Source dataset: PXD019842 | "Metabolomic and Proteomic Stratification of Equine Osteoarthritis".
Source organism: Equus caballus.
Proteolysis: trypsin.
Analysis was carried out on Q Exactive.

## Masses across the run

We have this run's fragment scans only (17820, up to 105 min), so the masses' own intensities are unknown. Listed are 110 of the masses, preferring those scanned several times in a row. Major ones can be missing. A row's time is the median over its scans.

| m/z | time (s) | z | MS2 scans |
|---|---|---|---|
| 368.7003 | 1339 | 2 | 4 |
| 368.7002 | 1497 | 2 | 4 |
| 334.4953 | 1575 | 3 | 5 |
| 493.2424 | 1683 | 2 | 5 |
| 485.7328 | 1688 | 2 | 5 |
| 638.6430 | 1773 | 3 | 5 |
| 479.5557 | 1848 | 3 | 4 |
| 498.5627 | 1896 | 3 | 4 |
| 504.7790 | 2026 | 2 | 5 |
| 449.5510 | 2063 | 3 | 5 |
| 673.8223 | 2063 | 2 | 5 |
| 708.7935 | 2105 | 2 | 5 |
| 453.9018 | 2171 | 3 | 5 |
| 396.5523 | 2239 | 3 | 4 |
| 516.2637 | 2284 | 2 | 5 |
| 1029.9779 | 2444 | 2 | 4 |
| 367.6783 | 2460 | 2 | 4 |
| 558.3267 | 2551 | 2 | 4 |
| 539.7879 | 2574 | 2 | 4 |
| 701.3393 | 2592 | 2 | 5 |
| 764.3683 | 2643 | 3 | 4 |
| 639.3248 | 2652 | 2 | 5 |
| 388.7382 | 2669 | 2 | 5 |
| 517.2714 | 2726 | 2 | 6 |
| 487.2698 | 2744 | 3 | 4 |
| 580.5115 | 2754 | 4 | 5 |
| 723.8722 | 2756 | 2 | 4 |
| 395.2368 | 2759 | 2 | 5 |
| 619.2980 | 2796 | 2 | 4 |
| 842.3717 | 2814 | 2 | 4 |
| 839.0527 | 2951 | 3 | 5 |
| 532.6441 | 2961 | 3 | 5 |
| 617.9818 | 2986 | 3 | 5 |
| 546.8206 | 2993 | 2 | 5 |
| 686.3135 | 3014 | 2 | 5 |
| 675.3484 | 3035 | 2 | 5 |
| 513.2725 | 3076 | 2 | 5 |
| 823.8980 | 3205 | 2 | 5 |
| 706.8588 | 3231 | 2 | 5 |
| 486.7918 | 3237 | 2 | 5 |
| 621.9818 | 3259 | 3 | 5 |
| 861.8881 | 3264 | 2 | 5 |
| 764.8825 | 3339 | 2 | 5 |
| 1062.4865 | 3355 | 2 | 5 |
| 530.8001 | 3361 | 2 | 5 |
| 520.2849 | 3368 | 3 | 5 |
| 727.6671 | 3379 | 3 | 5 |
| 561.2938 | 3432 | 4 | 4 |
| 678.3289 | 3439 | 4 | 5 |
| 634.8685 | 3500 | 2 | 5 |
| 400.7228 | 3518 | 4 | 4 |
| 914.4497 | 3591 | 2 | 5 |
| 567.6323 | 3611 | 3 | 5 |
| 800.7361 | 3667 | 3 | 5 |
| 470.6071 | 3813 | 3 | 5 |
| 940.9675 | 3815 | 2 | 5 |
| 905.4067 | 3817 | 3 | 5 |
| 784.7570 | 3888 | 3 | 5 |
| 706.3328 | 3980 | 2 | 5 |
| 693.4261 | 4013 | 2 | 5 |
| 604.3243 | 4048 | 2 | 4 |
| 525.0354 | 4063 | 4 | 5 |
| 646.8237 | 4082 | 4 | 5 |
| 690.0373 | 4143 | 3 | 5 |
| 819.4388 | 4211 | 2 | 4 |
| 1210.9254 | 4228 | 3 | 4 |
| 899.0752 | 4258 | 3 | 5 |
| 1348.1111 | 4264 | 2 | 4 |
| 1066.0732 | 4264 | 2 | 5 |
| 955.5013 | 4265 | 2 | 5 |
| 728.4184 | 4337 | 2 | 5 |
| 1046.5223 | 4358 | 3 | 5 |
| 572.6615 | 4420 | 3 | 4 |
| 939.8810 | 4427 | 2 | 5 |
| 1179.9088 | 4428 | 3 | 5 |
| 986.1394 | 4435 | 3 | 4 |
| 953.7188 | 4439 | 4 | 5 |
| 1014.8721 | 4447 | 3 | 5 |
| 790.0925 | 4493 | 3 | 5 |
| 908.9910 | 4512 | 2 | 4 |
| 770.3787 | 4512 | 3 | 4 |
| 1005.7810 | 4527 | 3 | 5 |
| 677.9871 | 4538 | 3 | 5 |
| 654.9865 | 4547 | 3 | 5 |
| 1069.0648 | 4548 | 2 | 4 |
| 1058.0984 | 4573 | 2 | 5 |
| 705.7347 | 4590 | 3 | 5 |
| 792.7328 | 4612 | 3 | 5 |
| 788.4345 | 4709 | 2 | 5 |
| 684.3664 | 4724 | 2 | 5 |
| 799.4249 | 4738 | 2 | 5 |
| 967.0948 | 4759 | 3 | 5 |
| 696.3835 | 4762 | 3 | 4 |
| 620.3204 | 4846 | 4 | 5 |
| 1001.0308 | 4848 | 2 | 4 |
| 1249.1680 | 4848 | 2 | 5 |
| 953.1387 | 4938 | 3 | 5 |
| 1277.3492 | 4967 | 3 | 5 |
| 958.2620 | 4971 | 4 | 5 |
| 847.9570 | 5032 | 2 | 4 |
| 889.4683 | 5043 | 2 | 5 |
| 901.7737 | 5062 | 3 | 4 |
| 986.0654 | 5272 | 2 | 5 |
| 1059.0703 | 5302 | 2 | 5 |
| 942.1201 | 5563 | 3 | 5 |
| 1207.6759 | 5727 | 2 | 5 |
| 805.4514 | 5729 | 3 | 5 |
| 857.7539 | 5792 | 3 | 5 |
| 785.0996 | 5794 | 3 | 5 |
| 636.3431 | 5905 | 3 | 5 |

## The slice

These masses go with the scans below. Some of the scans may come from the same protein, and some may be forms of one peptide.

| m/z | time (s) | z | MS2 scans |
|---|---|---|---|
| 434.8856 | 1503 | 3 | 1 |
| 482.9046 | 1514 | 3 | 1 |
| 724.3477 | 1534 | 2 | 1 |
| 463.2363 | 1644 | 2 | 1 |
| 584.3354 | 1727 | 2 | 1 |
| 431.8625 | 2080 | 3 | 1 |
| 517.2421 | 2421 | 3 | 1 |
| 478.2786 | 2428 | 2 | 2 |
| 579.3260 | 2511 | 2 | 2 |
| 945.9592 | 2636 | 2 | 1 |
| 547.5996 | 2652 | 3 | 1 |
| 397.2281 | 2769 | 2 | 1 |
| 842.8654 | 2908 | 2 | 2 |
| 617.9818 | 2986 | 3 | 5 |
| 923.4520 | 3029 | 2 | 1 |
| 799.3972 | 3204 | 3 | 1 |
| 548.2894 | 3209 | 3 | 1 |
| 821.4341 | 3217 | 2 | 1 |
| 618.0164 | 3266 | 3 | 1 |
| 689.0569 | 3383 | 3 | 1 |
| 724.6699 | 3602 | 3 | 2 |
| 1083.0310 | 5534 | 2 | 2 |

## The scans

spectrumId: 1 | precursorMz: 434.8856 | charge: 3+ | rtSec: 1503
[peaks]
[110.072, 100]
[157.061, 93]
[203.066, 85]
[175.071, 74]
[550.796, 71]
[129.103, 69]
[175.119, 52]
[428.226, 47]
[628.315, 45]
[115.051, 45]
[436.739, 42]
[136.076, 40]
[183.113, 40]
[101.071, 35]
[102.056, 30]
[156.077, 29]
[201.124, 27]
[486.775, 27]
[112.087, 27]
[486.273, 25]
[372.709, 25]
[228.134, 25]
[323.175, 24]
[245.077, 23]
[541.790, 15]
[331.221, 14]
Assignments: 203.066 is b2 | 175.071 is a2 | 550.796 is y9²⁺ | 175.119 is y1 | 428.226 is y7-NH3²⁺ | 628.315 is y5-NH3 | 436.739 is y7²⁺ | 101.071 is imm(Q) | 102.056 is imm(E) | 486.775 is y8²⁺ 13C | 112.087 is imm(R-NH3) | 486.273 is y8²⁺ | 372.709 is y6²⁺ | 228.134 is VQ internal | 323.175 is y5²⁺ | 245.077 is DE internal | 541.790 is y9-H2O²⁺ | 331.221 is y2
Assignment: SDEVQVGQERR
Confidence: near certain

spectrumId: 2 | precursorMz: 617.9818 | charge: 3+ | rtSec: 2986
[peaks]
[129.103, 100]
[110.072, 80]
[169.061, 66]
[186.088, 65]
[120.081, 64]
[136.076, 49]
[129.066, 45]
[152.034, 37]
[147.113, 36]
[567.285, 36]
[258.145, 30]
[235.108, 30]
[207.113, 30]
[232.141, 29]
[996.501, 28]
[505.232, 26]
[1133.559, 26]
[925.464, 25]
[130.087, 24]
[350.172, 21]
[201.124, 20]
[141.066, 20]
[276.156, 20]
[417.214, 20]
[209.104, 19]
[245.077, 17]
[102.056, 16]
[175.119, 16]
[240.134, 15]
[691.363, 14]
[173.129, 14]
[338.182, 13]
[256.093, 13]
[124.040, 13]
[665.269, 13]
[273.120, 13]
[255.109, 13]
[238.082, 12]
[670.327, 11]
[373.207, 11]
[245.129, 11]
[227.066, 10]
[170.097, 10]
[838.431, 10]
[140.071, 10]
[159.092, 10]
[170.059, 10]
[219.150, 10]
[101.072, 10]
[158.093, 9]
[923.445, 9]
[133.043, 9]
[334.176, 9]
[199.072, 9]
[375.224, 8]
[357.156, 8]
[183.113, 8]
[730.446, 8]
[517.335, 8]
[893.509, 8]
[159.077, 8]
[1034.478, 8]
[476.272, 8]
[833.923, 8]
Assignments: 129.103 is y1-H2O | 110.072 is imm(H) | 169.061 is b2-NH3 | 186.088 is b2 | 120.081 is imm(F) | 147.113 is y1 | 567.285 is y11²⁺ | 258.145 is y2-H2O | 235.108 is SF internal | 207.113 is SF-CO internal | 996.501 is y10 | 1133.559 is y11 | 925.464 is y9 | 130.087 is y1-NH3 | 201.124 is VT internal | 141.066 is AS-H2O internal | 276.156 is y2 | 209.104 is HA internal | 102.056 is imm(E) | 691.363 is y7 | 173.129 is VT-CO internal | 338.182 is TVH internal | 256.093 is b3-NH3 | 273.120 is b3 | 255.109 is b3-H2O | 838.431 is y8 | 101.072 is imm(Q) | 158.093 is a2 | 334.176 is SFV internal | 375.224 is y3 | 183.113 is VT-H2O internal | 159.077 is AS internal | 476.272 is y4 | 833.923 is y16²⁺
Assignment: GQSFVTVHASFGGTTVEK
Confidence: near certain

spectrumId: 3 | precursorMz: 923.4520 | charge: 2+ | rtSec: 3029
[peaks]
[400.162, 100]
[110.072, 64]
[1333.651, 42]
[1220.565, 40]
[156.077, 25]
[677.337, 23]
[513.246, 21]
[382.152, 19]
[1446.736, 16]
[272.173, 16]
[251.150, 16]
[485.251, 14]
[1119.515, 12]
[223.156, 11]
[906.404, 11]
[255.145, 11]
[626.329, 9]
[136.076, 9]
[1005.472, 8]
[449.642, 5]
Assignments: 400.162 is b3 | 110.072 is imm(H) | 1333.651 is y11 | 1220.565 is y10 | 677.337 is y5 | 513.246 is b4 | 382.152 is b3-H2O | 1446.736 is y12 | 272.173 is y2 | 251.150 is HL internal | 485.251 is a4 | 1119.515 is y9 | 223.156 is HL-CO internal | 906.404 is y7 | 255.145 is y2-NH3 | 626.329 is b5 | 136.076 is imm(Y) | 1005.472 is y8
Assignment: FDHLITNVNDNYQPR
Confidence: near certain

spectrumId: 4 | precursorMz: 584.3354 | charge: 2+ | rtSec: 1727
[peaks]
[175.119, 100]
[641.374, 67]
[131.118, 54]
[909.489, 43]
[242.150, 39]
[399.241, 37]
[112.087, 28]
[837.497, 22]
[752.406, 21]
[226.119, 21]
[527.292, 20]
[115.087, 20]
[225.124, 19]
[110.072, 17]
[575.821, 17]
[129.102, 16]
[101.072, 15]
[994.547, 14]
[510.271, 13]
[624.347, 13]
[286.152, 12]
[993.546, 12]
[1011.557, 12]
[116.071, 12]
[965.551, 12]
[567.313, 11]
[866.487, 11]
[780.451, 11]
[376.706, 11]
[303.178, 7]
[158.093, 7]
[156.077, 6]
Assignments: 175.119 is y1 | 641.374 is y5 | 909.489 is y7-NH3 | 242.150 is b2 | 399.241 is y6²⁺ | 112.087 is imm(R-NH3) | 752.406 is b6 | 226.119 is PQ internal | 527.292 is b4 | 225.124 is b2-NH3 | 575.821 is precursor-NH3²⁺ | 101.072 is imm(Q) | 994.547 is b8 13C | 510.271 is b4-NH3 | 624.347 is b5 | 286.152 is y2-NH3 | 993.546 is b8 | 965.551 is a8 | 780.451 is y6-NH3 | 376.706 is b6²⁺ | 303.178 is y2 | 158.093 is y1-NH3
Assignment: LQERPQIQR
Confidence: near certain

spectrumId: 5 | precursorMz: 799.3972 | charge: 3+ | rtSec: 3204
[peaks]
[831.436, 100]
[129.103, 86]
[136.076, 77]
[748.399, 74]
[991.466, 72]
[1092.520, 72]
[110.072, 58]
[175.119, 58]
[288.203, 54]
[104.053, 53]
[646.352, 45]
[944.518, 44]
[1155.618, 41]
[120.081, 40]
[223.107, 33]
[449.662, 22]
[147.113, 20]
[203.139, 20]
Assignments: 831.436 is y7 | 136.076 is imm(Y) | 748.399 is b6 | 991.466 is y8 | 1092.520 is y9 | 175.119 is y1 | 288.203 is y2 | 104.053 is imm(M) | 646.352 is y5 | 944.518 is b8 | 1155.618 is b11-H2O | 223.107 is a2
Assignment: SYVRLEPVAGTMTC[Carbamidomethyl]GQTQEIR
Confidence: very likely

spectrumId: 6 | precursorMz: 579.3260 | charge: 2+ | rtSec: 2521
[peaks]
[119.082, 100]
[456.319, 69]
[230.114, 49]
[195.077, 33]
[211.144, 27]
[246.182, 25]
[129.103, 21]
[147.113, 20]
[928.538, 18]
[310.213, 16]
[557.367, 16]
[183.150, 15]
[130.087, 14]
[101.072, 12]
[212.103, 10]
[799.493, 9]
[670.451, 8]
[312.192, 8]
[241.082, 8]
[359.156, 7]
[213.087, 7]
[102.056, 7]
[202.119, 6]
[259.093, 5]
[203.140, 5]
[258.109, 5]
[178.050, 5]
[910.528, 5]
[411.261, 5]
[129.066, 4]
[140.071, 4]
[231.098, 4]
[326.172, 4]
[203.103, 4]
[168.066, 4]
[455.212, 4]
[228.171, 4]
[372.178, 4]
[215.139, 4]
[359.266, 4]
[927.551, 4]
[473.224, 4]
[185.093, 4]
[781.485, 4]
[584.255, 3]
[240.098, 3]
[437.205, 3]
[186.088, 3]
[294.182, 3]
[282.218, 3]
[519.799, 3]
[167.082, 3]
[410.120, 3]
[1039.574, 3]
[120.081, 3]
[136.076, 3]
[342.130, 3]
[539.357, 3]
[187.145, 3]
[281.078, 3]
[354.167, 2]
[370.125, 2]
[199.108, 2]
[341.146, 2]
Assignments: 456.319 is y4 | 230.114 is b2 | 211.144 is PL internal | 246.182 is y2 | 129.103 is y1-H2O | 147.113 is y1 | 928.538 is y8 | 310.213 is PLV internal | 557.367 is y5 | 183.150 is PL-CO internal | 130.087 is y1-NH3 | 101.072 is imm(Q) | 212.103 is b2-H2O | 799.493 is y7 | 670.451 is y6 | 312.192 is LTP internal | 241.082 is EQ[Deamidated]-H2O internal | 359.156 is b3 | 213.087 is b2-NH3 | 102.056 is imm(E) | 202.119 is a2 | 259.093 is EQ[Deamidated] internal | 258.109 is QE internal | 910.528 is y8-H2O | 411.261 is TPLV internal | 231.098 is EQ[Deamidated]-CO internal | 228.171 is y2-H2O | 372.178 is EQ[Deamidated]L internal | 215.139 is LT internal | 359.266 is y3 | 473.224 is EQ[Deamidated]LT internal | 781.485 is y7-H2O | 584.255 is b5-NH3 | 240.098 is QE-H2O internal | 294.182 is LTP-H2O internal | 519.799 is y9-H2O²⁺ | 1039.574 is y9-NH3 | 342.130 is b3-NH3 | 539.357 is y5-H2O | 187.145 is LT-CO internal | 354.167 is EQ[Deamidated]L-H2O internal | 199.108 is TP internal | 341.146 is b3-H2O
Assignment: TQEQ[Deamidated]LTPLVK
Confidence: near certain

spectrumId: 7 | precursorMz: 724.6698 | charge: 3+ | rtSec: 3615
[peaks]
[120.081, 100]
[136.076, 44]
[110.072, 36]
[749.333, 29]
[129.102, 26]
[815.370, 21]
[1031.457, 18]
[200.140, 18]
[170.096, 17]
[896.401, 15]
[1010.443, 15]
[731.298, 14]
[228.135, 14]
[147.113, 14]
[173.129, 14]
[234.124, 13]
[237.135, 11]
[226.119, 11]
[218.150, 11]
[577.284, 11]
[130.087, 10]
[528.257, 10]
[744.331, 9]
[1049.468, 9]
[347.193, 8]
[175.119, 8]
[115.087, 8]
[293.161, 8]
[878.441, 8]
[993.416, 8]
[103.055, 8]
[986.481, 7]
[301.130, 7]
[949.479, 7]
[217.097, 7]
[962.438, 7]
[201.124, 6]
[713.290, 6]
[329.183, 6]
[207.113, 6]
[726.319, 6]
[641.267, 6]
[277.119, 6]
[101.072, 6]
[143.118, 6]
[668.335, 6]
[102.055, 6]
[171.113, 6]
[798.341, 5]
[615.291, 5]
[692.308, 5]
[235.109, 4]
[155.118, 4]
Assignments: 120.081 is imm(F) | 136.076 is imm(Y) | 110.072 is imm(H) | 749.333 is y7 | 129.102 is y1-H2O | 815.370 is b7 | 1031.457 is b9-H2O | 200.140 is a2 | 896.401 is y8 | 1010.443 is y9 | 228.135 is b2 | 147.113 is y1 | 218.150 is y2 | 577.284 is y5 | 130.087 is y1-NH3 | 528.257 is b4 | 744.331 is b6 | 1049.468 is b9 | 347.193 is y3 | 993.416 is y9-NH3 | 301.130 is YH internal | 217.097 is FS-H2O internal | 962.438 is b8 | 201.124 is y2-NH3 | 329.183 is y3-H2O | 207.113 is FS-CO internal | 726.319 is b6-H2O | 102.055 is imm(E) | 798.341 is b7-NH3 | 615.291 is b5 | 692.308 is y6 | 235.109 is FS internal
Assignment: NLYHSEAFSINFGDTEEAK
Confidence: near certain

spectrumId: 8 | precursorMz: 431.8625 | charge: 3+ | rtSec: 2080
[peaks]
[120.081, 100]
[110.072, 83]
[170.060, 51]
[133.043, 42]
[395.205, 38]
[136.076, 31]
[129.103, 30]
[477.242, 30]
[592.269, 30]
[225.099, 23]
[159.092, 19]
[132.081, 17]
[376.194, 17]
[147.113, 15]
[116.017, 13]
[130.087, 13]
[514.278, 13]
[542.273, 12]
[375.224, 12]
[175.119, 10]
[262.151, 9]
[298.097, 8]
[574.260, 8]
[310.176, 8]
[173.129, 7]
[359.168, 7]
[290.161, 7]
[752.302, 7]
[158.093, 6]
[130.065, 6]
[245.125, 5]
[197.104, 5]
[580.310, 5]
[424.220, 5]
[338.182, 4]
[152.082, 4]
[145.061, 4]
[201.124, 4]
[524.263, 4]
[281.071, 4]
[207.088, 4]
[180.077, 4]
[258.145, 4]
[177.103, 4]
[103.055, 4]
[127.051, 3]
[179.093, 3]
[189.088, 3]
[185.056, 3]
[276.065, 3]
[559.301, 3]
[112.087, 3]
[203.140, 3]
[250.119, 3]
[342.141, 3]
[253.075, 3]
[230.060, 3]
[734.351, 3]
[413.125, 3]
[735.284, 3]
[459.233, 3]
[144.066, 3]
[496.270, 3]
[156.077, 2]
Assignments: 120.081 is imm(F) | 110.072 is imm(H) | 133.043 is imm(C(cam)) | 395.205 is b4 | 477.242 is y4 | 592.269 is y5 | 225.099 is b2 | 376.194 is y3 | 514.278 is a5 | 542.273 is b5 | 175.119 is y1 | 262.151 is y2 | 574.260 is y5-H2O | 173.129 is SL-CO internal | 359.168 is y3-NH3 | 752.302 is y6 | 158.093 is y1-NH3 | 245.125 is y2-NH3 | 197.104 is a2 | 338.182 is b3 | 201.124 is SL internal | 524.263 is b5-H2O | 207.088 is b2-H2O | 258.145 is SLG internal | 276.065 is C[Carbamidomethyl]D internal | 112.087 is imm(R-NH3) | 459.233 is y4-H2O
Assignment: HSLGFC[Carbamidomethyl]DTNSR
Confidence: near certain

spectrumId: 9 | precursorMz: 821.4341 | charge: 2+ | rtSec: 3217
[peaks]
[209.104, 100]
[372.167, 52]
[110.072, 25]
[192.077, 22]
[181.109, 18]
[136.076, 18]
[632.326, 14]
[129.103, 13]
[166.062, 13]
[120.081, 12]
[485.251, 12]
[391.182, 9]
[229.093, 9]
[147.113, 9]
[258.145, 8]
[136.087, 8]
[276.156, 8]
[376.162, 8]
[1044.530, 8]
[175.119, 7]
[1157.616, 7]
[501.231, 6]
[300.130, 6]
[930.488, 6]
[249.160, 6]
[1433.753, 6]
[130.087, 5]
Assignments: 209.104 is b2 | 372.167 is b3 | 110.072 is imm(H) | 181.109 is a2 | 136.076 is imm(Y) | 632.326 is y5 | 129.103 is y1-H2O | 485.251 is b4 | 391.182 is y3 | 147.113 is y1 | 258.145 is y2-H2O | 276.156 is y2 | 1044.530 is y9 | 1157.616 is y10 | 501.231 is y4-H2O | 300.130 is NGQ internal | 930.488 is y8 | 1433.753 is y12 | 130.087 is y1-NH3
Assignment: AHYILNGQILQDEK
Confidence: near certain

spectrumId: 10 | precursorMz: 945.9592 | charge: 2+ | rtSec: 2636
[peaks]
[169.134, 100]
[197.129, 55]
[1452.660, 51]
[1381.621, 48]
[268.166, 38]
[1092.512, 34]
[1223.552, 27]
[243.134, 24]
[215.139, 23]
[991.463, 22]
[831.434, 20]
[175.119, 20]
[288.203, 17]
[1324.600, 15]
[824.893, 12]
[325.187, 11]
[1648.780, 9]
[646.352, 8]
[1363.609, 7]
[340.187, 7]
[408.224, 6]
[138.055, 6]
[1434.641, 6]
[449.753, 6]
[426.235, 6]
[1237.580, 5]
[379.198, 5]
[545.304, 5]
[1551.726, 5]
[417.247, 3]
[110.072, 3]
Relative to scan 5, the neutral mass is about 505.27 Da lighter. The peaks in common include scan 5's y1, y2, y5, y7, y8 and y9. Shifted by that mass: scan 5's b6 to 243.134 (b2 here).
Assignments: 169.134 is PV-CO internal | 197.129 is PV internal | 1452.660 is y13 | 1381.621 is y12 | 268.166 is PVA internal | 1092.512 is y9 | 1223.552 is y10 | 243.134 is b2 | 215.139 is a2 | 991.463 is y8 | 831.434 is y7 | 175.119 is y1 | 288.203 is y2 | 1324.600 is y11 | 824.893 is y15²⁺ | 325.187 is PVAG internal | 1648.780 is y15 | 646.352 is y5 | 1363.609 is y12-H2O | 340.187 is b3 | 1434.641 is y13-H2O | 426.235 is PVAGT internal | 545.304 is y4 | 1551.726 is y14 | 417.247 is y3
Assignment: LEPVAGTMTC[Carbamidomethyl]GQTQEIR
Confidence: near certain

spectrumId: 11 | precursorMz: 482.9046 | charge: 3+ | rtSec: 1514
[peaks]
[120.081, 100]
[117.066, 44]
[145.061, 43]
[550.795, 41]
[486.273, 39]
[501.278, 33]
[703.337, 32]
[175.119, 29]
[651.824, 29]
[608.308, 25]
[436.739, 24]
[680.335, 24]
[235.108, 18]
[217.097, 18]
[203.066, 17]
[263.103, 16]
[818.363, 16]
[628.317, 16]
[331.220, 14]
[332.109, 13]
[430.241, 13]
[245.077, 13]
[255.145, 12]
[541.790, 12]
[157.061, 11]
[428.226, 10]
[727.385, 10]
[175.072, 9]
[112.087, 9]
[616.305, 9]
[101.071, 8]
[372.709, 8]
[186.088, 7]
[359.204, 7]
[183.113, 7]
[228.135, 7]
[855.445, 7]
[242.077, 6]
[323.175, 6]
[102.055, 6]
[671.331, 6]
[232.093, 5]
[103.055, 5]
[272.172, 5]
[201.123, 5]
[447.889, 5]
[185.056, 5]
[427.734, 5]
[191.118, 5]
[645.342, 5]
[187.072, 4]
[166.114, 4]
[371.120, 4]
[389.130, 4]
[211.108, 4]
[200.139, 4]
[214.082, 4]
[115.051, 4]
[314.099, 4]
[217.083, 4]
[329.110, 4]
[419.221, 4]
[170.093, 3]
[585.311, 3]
Compared with scan 1, this peptide measures about 144.06 Da heavier. Shared peaks include scan 1's y1, y2, y5²⁺, y6²⁺, y7²⁺, y8²⁺ and y9²⁺.
Assignments: 117.066 is a2 | 145.061 is b2 | 550.795 is y9²⁺ | 486.273 is y8²⁺ | 175.119 is y1 | 651.824 is y11²⁺ | 608.308 is y10²⁺ | 436.739 is y7²⁺ | 680.335 is y12²⁺ | 203.066 is SD internal | 628.317 is y5-NH3 | 331.220 is y2 | 332.109 is SDE internal | 245.077 is DE internal | 541.790 is y9-H2O²⁺ | 428.226 is y7-NH3²⁺ | 727.385 is y6-NH3 | 175.072 is SD-CO internal | 112.087 is imm(R-NH3) | 101.071 is imm(Q) | 372.709 is y6²⁺ | 186.088 is GQ internal | 228.135 is VQ internal | 855.445 is y7-NH3 | 323.175 is y5²⁺ | 102.055 is imm(E) | 671.331 is y12-H2O²⁺ | 232.093 is b3 | 185.056 is SD-H2O internal | 427.734 is y7-H2O²⁺ | 645.342 is y5 | 166.114 is y2²⁺ | 389.130 is GSDE internal | 200.139 is VQ-CO internal | 214.082 is b3-H2O | 314.099 is SDE-H2O internal | 217.083 is DE-CO internal | 329.110 is b4-H2O
Assignment: SGSDEVQVGQERR
Confidence: near certain
Looks chimeric with: FDSDAASPR/2 at m/z 483.22, with 263.103 is b2 | 272.172 is y2 | 359.204 is y3 | 430.241 is y4 | 501.278 is y5 | 616.305 is y6 | 703.337 is y7 | 818.363 is y8

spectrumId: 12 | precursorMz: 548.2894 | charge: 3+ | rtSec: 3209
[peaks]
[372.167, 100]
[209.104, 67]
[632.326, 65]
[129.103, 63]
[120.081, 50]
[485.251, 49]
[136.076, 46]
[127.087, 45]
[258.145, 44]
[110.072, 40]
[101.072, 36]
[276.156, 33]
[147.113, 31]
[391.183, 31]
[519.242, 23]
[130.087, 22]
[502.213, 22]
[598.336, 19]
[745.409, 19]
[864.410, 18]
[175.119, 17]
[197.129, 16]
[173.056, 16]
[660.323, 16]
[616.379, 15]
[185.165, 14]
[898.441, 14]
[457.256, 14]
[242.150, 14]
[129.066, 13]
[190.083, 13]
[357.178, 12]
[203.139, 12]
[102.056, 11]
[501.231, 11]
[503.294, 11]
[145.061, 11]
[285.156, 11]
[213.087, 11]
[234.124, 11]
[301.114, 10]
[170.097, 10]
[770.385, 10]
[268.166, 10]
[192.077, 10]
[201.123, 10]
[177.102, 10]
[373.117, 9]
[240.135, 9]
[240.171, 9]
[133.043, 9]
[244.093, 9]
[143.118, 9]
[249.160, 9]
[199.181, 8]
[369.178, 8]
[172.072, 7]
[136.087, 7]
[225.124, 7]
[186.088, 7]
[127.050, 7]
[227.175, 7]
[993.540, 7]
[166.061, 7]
Relative to scan 9, the neutral mass is about 0.99 Da heavier. Shared peaks include that scan's b2, b3, b4, y1, y2, y3 and y5.
Assignments: 372.167 is b3 | 209.104 is b2 | 632.326 is y5 | 129.103 is y1-H2O | 485.251 is b4 | 136.076 is imm(Y) | 258.145 is y2-H2O | 110.072 is imm(H) | 101.072 is imm(Q) | 276.156 is y2 | 147.113 is y1 | 391.183 is y3 | 519.242 is y4 | 130.087 is y1-NH3 | 502.213 is y4-NH3 | 598.336 is b5 | 745.409 is y6 | 173.056 is N[Deamidated]G internal | 898.441 is b8 | 457.256 is a4 | 242.150 is QI internal | 357.178 is LQD internal | 102.056 is imm(E) | 501.231 is y4-H2O | 145.061 is N[Deamidated]G-CO internal | 234.124 is b4-H2O²⁺ | 301.114 is N[Deamidated]GQ internal | 770.385 is b7 | 244.093 is QD internal | 199.181 is IL-CO internal | 186.088 is GQ internal | 227.175 is IL internal
Assignment: AHYILN[Deamidated]GQILQDEK
Confidence: very likely

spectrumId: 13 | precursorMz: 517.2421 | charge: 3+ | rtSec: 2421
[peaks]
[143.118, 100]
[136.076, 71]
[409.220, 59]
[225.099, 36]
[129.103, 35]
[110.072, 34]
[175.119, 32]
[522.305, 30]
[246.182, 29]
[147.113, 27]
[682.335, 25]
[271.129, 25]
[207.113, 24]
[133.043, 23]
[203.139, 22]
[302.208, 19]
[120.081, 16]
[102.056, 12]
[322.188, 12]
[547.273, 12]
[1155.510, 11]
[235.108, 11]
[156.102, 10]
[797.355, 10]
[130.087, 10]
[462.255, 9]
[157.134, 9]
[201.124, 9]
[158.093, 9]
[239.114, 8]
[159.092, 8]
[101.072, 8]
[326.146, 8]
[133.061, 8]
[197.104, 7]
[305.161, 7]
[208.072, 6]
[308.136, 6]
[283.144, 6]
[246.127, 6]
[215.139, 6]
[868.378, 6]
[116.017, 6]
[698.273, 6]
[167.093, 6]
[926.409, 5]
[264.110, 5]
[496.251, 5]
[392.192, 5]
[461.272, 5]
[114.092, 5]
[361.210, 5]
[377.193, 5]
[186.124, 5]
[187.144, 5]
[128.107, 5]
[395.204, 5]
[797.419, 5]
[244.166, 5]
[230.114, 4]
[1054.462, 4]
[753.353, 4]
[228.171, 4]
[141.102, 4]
Assignments: 409.220 is y3 | 110.072 is imm(H) | 175.119 is y1 | 522.305 is y4 | 682.335 is y5 | 133.043 is imm(C(cam)) | 120.081 is imm(F) | 102.056 is imm(E) | 322.188 is y2 | 1155.510 is y9 | 797.355 is y6 | 201.124 is b2 | 158.093 is y1-NH3 | 101.072 is imm(Q) | 305.161 is y2-NH3 | 868.378 is b7 | 926.409 is y7 | 496.251 is b4 | 392.192 is y3-NH3 | 377.193 is b3-H2O | 395.204 is b3 | 1054.462 is y8 | 753.353 is b6
Assignment: ISH[Carbamidomethyl]TQEDC[Carbamidomethyl]LSFR
Confidence: toss-up
Lower-ranked matches: [Carbamidomethyl]-ISHTQEDC[Carbamidomethyl]LSFR (long shot)

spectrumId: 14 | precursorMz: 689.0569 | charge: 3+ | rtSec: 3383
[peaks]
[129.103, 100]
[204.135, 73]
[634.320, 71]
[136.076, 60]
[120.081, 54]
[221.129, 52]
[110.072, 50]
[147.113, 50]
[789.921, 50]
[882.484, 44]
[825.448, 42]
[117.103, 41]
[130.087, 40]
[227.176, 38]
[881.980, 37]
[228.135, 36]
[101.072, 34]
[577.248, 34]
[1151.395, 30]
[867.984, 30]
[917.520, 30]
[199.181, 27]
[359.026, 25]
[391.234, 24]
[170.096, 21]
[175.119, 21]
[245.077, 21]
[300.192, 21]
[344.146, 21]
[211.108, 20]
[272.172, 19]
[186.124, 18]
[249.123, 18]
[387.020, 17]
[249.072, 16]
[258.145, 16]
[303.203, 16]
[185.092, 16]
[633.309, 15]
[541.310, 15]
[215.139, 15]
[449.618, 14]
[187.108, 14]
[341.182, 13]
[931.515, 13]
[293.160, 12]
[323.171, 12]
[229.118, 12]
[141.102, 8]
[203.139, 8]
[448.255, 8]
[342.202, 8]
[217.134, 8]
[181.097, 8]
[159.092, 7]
Assignments: 129.103 is y1-H2O | 204.135 is y2 | 147.113 is y1 | 789.921 is b14²⁺ | 882.484 is b16²⁺ 13C | 130.087 is y1-NH3 | 881.980 is b16²⁺ | 101.072 is imm(Q) | 917.520 is y18-H2O²⁺ | 186.124 is y2-H2O | 303.203 is y3 | 541.310 is b4 | 187.108 is y2-NH3 | 931.515 is b17²⁺
Assignment: [Carbamidomethyl]-RDVLLNGVQPSRADALVGK
Confidence: long shot
Lower-ranked matches: RD[Carbamidomethyl]VLLNGVQPSRADALVGK (long shot)

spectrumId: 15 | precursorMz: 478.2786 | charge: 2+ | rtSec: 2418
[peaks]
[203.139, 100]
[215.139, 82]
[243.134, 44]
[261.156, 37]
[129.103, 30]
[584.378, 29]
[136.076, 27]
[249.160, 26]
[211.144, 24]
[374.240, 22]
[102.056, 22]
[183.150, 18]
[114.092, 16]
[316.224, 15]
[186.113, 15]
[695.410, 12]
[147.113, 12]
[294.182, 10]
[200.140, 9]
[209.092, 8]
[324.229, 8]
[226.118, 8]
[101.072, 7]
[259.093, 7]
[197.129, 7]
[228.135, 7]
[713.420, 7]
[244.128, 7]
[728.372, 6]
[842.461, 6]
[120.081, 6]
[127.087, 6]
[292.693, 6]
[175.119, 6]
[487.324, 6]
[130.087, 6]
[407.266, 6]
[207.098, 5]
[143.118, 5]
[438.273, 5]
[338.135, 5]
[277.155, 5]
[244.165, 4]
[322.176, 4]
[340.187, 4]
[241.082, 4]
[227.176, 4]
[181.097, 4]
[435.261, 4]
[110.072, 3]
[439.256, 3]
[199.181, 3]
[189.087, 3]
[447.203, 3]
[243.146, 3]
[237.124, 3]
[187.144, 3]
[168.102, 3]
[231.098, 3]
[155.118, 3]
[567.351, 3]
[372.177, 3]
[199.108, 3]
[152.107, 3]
Assignments: 215.139 is a2 | 243.134 is b2 | 261.156 is y2 | 129.103 is y1-H2O | 584.378 is y5 | 374.240 is y3 | 102.056 is imm(E) | 147.113 is y1 | 324.229 is PLL internal | 713.420 is y6 | 244.128 is y2-NH3 | 842.461 is y7 | 292.693 is y5²⁺ | 487.324 is y4 | 130.087 is y1-NH3 | 438.273 is PLLN internal | 244.165 is y4²⁺ | 322.176 is EPL-H2O internal | 340.187 is EPL internal | 243.146 is y2-H2O | 567.351 is y5-NH3 | 372.177 is b3
Assignment: LEEPLLNK
Confidence: near certain

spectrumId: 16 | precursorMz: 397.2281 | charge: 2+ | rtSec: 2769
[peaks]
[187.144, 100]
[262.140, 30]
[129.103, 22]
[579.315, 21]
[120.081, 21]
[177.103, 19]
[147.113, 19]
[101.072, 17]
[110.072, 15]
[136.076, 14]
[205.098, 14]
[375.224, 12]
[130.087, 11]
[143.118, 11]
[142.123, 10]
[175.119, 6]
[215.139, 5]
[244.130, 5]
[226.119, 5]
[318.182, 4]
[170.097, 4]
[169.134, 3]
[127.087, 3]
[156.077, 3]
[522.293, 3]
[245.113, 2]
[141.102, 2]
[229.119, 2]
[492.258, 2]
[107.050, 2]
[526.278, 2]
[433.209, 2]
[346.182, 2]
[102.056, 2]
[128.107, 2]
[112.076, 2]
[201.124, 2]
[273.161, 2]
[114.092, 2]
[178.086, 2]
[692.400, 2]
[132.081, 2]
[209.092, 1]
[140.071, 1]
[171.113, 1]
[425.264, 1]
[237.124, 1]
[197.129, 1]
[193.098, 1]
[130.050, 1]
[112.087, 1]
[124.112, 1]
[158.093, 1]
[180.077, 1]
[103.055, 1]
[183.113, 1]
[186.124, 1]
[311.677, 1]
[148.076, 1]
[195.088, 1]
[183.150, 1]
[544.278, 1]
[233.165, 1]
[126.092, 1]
Assignments: 187.144 is a2 | 262.140 is y2 | 129.103 is y1-H2O | 579.315 is y5 | 120.081 is imm(F) | 177.103 is GF-CO internal | 147.113 is y1 | 205.098 is GF internal | 375.224 is y3 | 130.087 is y1-NH3 | 143.118 is IG-CO internal | 215.139 is b2 | 244.130 is y2-H2O | 318.182 is IGF internal | 522.293 is y4 | 245.113 is y2-NH3 | 229.119 is LD internal | 433.209 is GFLD internal | 201.124 is LD-CO internal | 692.400 is y6 | 171.113 is IG internal | 197.129 is b2-H2O
Assignment: TIGFLDK
Confidence: near certain

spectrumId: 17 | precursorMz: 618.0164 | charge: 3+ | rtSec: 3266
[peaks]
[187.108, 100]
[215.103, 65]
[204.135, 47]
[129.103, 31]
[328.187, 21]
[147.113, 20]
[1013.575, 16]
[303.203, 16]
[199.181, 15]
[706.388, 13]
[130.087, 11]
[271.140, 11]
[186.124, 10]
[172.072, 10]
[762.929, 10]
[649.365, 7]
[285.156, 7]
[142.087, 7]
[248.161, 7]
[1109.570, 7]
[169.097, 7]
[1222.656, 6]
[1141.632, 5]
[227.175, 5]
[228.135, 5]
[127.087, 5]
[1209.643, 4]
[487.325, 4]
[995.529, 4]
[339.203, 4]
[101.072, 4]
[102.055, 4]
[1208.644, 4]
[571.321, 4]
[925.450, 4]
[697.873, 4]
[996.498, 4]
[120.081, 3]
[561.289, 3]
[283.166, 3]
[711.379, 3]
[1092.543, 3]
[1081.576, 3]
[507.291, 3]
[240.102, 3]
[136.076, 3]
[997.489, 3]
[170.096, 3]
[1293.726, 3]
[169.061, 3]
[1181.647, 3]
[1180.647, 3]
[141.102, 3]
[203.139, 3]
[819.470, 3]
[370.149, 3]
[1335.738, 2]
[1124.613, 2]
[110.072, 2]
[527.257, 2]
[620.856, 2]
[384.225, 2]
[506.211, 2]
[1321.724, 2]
Assignments: 187.108 is a2 | 215.103 is b2 | 204.135 is y2 | 129.103 is y1-H2O | 328.187 is b3 | 147.113 is y1 | 1013.575 is y10 | 303.203 is y3 | 199.181 is LL-CO internal | 706.388 is y14²⁺ | 130.087 is y1-NH3 | 271.140 is NGV internal | 186.124 is y2-H2O | 172.072 is NG internal | 762.929 is y15²⁺ | 649.365 is y13²⁺ | 285.156 is LNG internal | 1141.632 is y11 | 227.175 is LL internal | 228.135 is LN internal | 487.325 is y5 | 101.072 is imm(Q) | 571.321 is y11²⁺ | 697.873 is y14-NH3²⁺ | 507.291 is y10²⁺ | 819.470 is y16²⁺ | 1124.613 is y11-NH3 | 527.257 is PSRAD internal | 620.856 is y12²⁺ | 384.225 is LNGV internal
Assignment: DVLLNGVQPSRADALVGK
Confidence: near certain

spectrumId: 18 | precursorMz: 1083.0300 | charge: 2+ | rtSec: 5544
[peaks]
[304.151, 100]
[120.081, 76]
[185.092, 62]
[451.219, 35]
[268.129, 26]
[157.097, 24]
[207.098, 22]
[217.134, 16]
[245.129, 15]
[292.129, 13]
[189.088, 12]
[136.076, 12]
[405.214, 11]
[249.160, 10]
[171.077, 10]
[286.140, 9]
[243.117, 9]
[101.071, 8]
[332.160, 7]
Assignments: 304.151 is y3 | 120.081 is imm(F) | 185.092 is PS internal | 451.219 is y4 | 157.097 is PS-CO internal | 207.098 is y2 | 217.134 is FP-CO internal | 245.129 is FP internal | 292.129 is YQ internal | 189.088 is y2-H2O | 136.076 is imm(Y) | 405.214 is b3 | 249.160 is a2 | 286.140 is y3-H2O | 101.071 is imm(Q) | 332.160 is FPS internal
Assignment: IYQGSEADSVFSGFLIFPST
Confidence: toss-up

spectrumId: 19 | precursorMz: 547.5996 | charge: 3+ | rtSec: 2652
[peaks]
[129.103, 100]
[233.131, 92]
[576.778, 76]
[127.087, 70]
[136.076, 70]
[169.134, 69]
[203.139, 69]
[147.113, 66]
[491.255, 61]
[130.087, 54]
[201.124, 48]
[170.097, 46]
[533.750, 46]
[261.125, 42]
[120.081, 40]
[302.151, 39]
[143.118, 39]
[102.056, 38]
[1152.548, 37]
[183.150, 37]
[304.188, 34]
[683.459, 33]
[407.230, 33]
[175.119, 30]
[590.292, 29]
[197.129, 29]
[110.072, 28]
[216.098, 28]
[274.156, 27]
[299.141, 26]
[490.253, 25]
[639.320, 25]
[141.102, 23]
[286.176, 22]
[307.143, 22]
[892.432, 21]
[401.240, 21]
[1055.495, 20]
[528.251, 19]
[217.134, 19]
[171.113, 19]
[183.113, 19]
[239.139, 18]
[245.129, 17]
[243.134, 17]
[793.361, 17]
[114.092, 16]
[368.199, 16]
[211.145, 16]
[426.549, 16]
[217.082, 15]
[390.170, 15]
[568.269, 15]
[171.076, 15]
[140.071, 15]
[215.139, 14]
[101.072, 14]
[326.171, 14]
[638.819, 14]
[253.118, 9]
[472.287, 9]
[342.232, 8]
Assignments: 129.103 is y1-H2O | 233.131 is a2 | 576.778 is y9²⁺ | 136.076 is imm(Y) | 147.113 is y1 | 130.087 is y1-NH3 | 261.125 is b2 | 102.056 is imm(E) | 1152.548 is y9 | 197.129 is b2-CH4SO | 307.143 is y2 | 892.432 is y7 | 1055.495 is y8 | 528.251 is y8²⁺ | 793.361 is y6 | 390.170 is b3 | 326.171 is b3-CH4SO
Assignment: M[Oxidation]LEVPYVDRNTC[Carbamidomethyl]K
Confidence: near certain

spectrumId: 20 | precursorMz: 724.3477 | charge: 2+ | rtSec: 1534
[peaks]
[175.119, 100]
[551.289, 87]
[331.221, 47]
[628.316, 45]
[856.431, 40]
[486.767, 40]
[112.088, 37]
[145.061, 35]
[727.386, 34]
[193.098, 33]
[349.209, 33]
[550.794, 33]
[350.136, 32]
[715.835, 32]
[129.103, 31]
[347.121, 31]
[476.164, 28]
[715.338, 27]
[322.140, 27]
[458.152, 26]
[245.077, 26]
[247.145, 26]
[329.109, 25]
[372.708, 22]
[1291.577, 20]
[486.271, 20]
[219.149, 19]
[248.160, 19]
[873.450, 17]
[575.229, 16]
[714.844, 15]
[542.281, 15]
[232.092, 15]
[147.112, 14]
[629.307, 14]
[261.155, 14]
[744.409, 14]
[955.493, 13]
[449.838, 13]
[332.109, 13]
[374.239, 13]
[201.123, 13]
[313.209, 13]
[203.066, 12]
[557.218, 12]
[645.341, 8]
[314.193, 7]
Relative to scan 11, this peptide measures about 0.99 Da heavier. The peaks in common include scan 11's b2, b3, y1, y2, y5 and y6²⁺. Shifted by that mass, divided by the ion's charge: scan 11's y8²⁺ to 486.767, y9²⁺ to 551.289.
Assignments: 175.119 is y1 | 551.289 is y9²⁺ | 331.221 is y2 | 628.316 is y5-NH3 | 856.431 is y7-NH3 | 486.767 is y8²⁺ | 112.088 is imm(R-NH3) | 145.061 is b2 | 727.386 is y6-NH3 | 715.835 is precursor-NH3²⁺ | 347.121 is b4 | 476.164 is b5 | 715.338 is precursor-H2O²⁺ | 458.152 is b5-H2O | 245.077 is DE internal | 329.109 is b4-H2O | 372.708 is y6²⁺ | 873.450 is y7 | 575.229 is b6 | 542.281 is y9-H2O²⁺ | 232.092 is b3 | 744.409 is y6 | 955.493 is y8-NH3 | 332.109 is SDE internal | 313.209 is y2-H2O | 203.066 is SD internal | 557.218 is b6-H2O | 645.341 is y5 | 314.193 is y2-NH3
Assignment: SGSDEVQ[Deamidated]VGQERR
Confidence: near certain

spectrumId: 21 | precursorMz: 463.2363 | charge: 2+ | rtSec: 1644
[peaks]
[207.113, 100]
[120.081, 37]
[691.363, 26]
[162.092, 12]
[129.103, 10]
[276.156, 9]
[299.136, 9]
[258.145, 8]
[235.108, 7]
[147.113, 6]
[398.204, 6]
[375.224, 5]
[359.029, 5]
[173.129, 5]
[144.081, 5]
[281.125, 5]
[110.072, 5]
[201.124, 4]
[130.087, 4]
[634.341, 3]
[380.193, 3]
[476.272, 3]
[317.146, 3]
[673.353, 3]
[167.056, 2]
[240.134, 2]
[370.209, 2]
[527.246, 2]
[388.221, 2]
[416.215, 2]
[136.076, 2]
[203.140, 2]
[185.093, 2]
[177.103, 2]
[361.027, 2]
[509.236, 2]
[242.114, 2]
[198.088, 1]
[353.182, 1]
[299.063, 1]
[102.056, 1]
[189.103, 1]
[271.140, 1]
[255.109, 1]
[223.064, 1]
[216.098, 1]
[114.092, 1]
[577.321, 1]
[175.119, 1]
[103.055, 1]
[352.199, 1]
Compared with scan 2, the neutral mass is about 926.47 Da lighter. Shared peaks include that scan's y1, y2, y3, y4 and y7.
Assignments: 207.113 is a2 | 120.081 is imm(F) | 691.363 is y7 | 129.103 is y1-H2O | 276.156 is y2 | 258.145 is y2-H2O | 235.108 is b2 | 147.113 is y1 | 375.224 is y3 | 173.129 is TV-CO internal | 201.124 is TV internal | 130.087 is y1-NH3 | 634.341 is y6 | 476.272 is y4 | 317.146 is GGTT internal | 673.353 is y7-H2O | 198.088 is GGT-H2O internal | 102.056 is imm(E) | 216.098 is GGT internal | 577.321 is y5
Assignment: SFGGTTVEK
Confidence: near certain

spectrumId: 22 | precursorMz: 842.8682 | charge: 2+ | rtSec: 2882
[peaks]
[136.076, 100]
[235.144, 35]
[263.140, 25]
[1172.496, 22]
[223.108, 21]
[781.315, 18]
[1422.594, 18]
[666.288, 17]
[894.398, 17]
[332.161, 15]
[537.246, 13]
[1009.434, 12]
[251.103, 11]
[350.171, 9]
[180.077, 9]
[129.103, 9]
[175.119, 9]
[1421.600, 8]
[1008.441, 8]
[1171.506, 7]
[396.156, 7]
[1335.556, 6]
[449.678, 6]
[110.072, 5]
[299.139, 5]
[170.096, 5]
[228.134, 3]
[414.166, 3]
Assignments: 136.076 is imm(Y) | 235.144 is a2 | 263.140 is b2 | 1172.496 is y9 | 223.108 is YS-CO internal | 781.315 is y6 | 1422.594 is y11 | 666.288 is y5 | 894.398 is y7 | 332.161 is b3-H2O | 537.246 is y4 | 1009.434 is y8 | 251.103 is YS internal | 350.171 is b3 | 175.119 is y1 | 396.156 is YSY-H2O internal | 1335.556 is y10 | 414.166 is YSY internal
Assignment: VYSYYN[Deamidated]LDETC[Carbamidomethyl]TR
Confidence: very likely

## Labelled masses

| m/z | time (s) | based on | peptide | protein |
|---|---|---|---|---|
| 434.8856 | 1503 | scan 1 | SDEVQVGQERR | Complement C3 (A0A9L0RG95) |
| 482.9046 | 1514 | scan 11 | SGSDEVQVGQERR | Complement C3 (A0A9L0RG95) |
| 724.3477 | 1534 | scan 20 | SGSDEVQ[Deamidated]VGQERR | Complement C3 (A0A9L0RG95) |
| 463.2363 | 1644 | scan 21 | SFGGTTVEK | Complement C3 (A0A9L0RG95) |
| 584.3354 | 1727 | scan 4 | LQERPQIQR | Pregnancy zone protein (F6REX3) |
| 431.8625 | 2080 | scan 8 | HSLGFC[Carbamidomethyl]DTNSR | C1QA |
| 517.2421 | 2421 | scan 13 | ISH[Carbamidomethyl]TQEDC[Carbamidomethyl]LSFR (only a guess) | Complement C3 (A0A9L0RG95), if the peptide is right |
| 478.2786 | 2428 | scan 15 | LEEPLLNK | a variant or close relative of Complement C3 (A0A9L0RG95) |
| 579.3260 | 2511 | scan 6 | TQEQ[Deamidated]LTPLVK | APOA2 |
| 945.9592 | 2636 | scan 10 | LEPVAGTMTC[Carbamidomethyl]GQTQEIR | Pregnancy zone protein (F6REX3) |
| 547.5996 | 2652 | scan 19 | M[Oxidation]LEVPYVDRNTC[Carbamidomethyl]K | F10 |
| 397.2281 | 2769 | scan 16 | TIGFLDK | Pregnancy zone protein (F6REX3) |
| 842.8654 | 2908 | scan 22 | VYSYYN[Deamidated]LDETC[Carbamidomethyl]TR | Complement C3 (A0A9L0RG95) |
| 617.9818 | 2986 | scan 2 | GQSFVTVHASFGGTTVEK | Complement C3 (A0A9L0RG95) |
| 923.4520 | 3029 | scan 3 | FDHLITNVNDNYQPR | C1QB |
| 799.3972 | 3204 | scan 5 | SYVRLEPVAGTMTC[Carbamidomethyl]GQTQEIR | Pregnancy zone protein (F6REX3) |
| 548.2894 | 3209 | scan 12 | AHYILN[Deamidated]GQILQDEK | Pregnancy zone protein (F6REX3) |
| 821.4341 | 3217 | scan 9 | AHYILNGQILQDEK | Pregnancy zone protein (F6REX3) |
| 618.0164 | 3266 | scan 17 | DVLLNGVQPSRADALVGK | Complement C3 (A0A9L0RG95) |
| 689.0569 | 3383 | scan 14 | [Carbamidomethyl]-RDVLLNGVQPSRADALVGK (only a guess) | Complement C3 (A0A9L0RG95), if the peptide is right |
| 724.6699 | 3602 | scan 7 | NLYHSEAFSINFGDTEEAK | SERPINA1 |
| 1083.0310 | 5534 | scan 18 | IYQGSEADSVFSGFLIFPST (uncertain) | C1QA, if the peptide is right |

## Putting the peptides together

- Scans 1, 2, 11, 15, 17, 20, 21 and 22: 7 peptides of Complement C3 (C3, A0A9L0RG95) or of its close relatives. Scans 13 and 14 may belong here too.
- Scans 4, 5, 9, 10, 12 and 16: 5 peptides of Pregnancy zone protein (LOC100061763, F6REX3). These scans cover residues 235-241, 455-489 and 1405-1413 of its 1477 residues.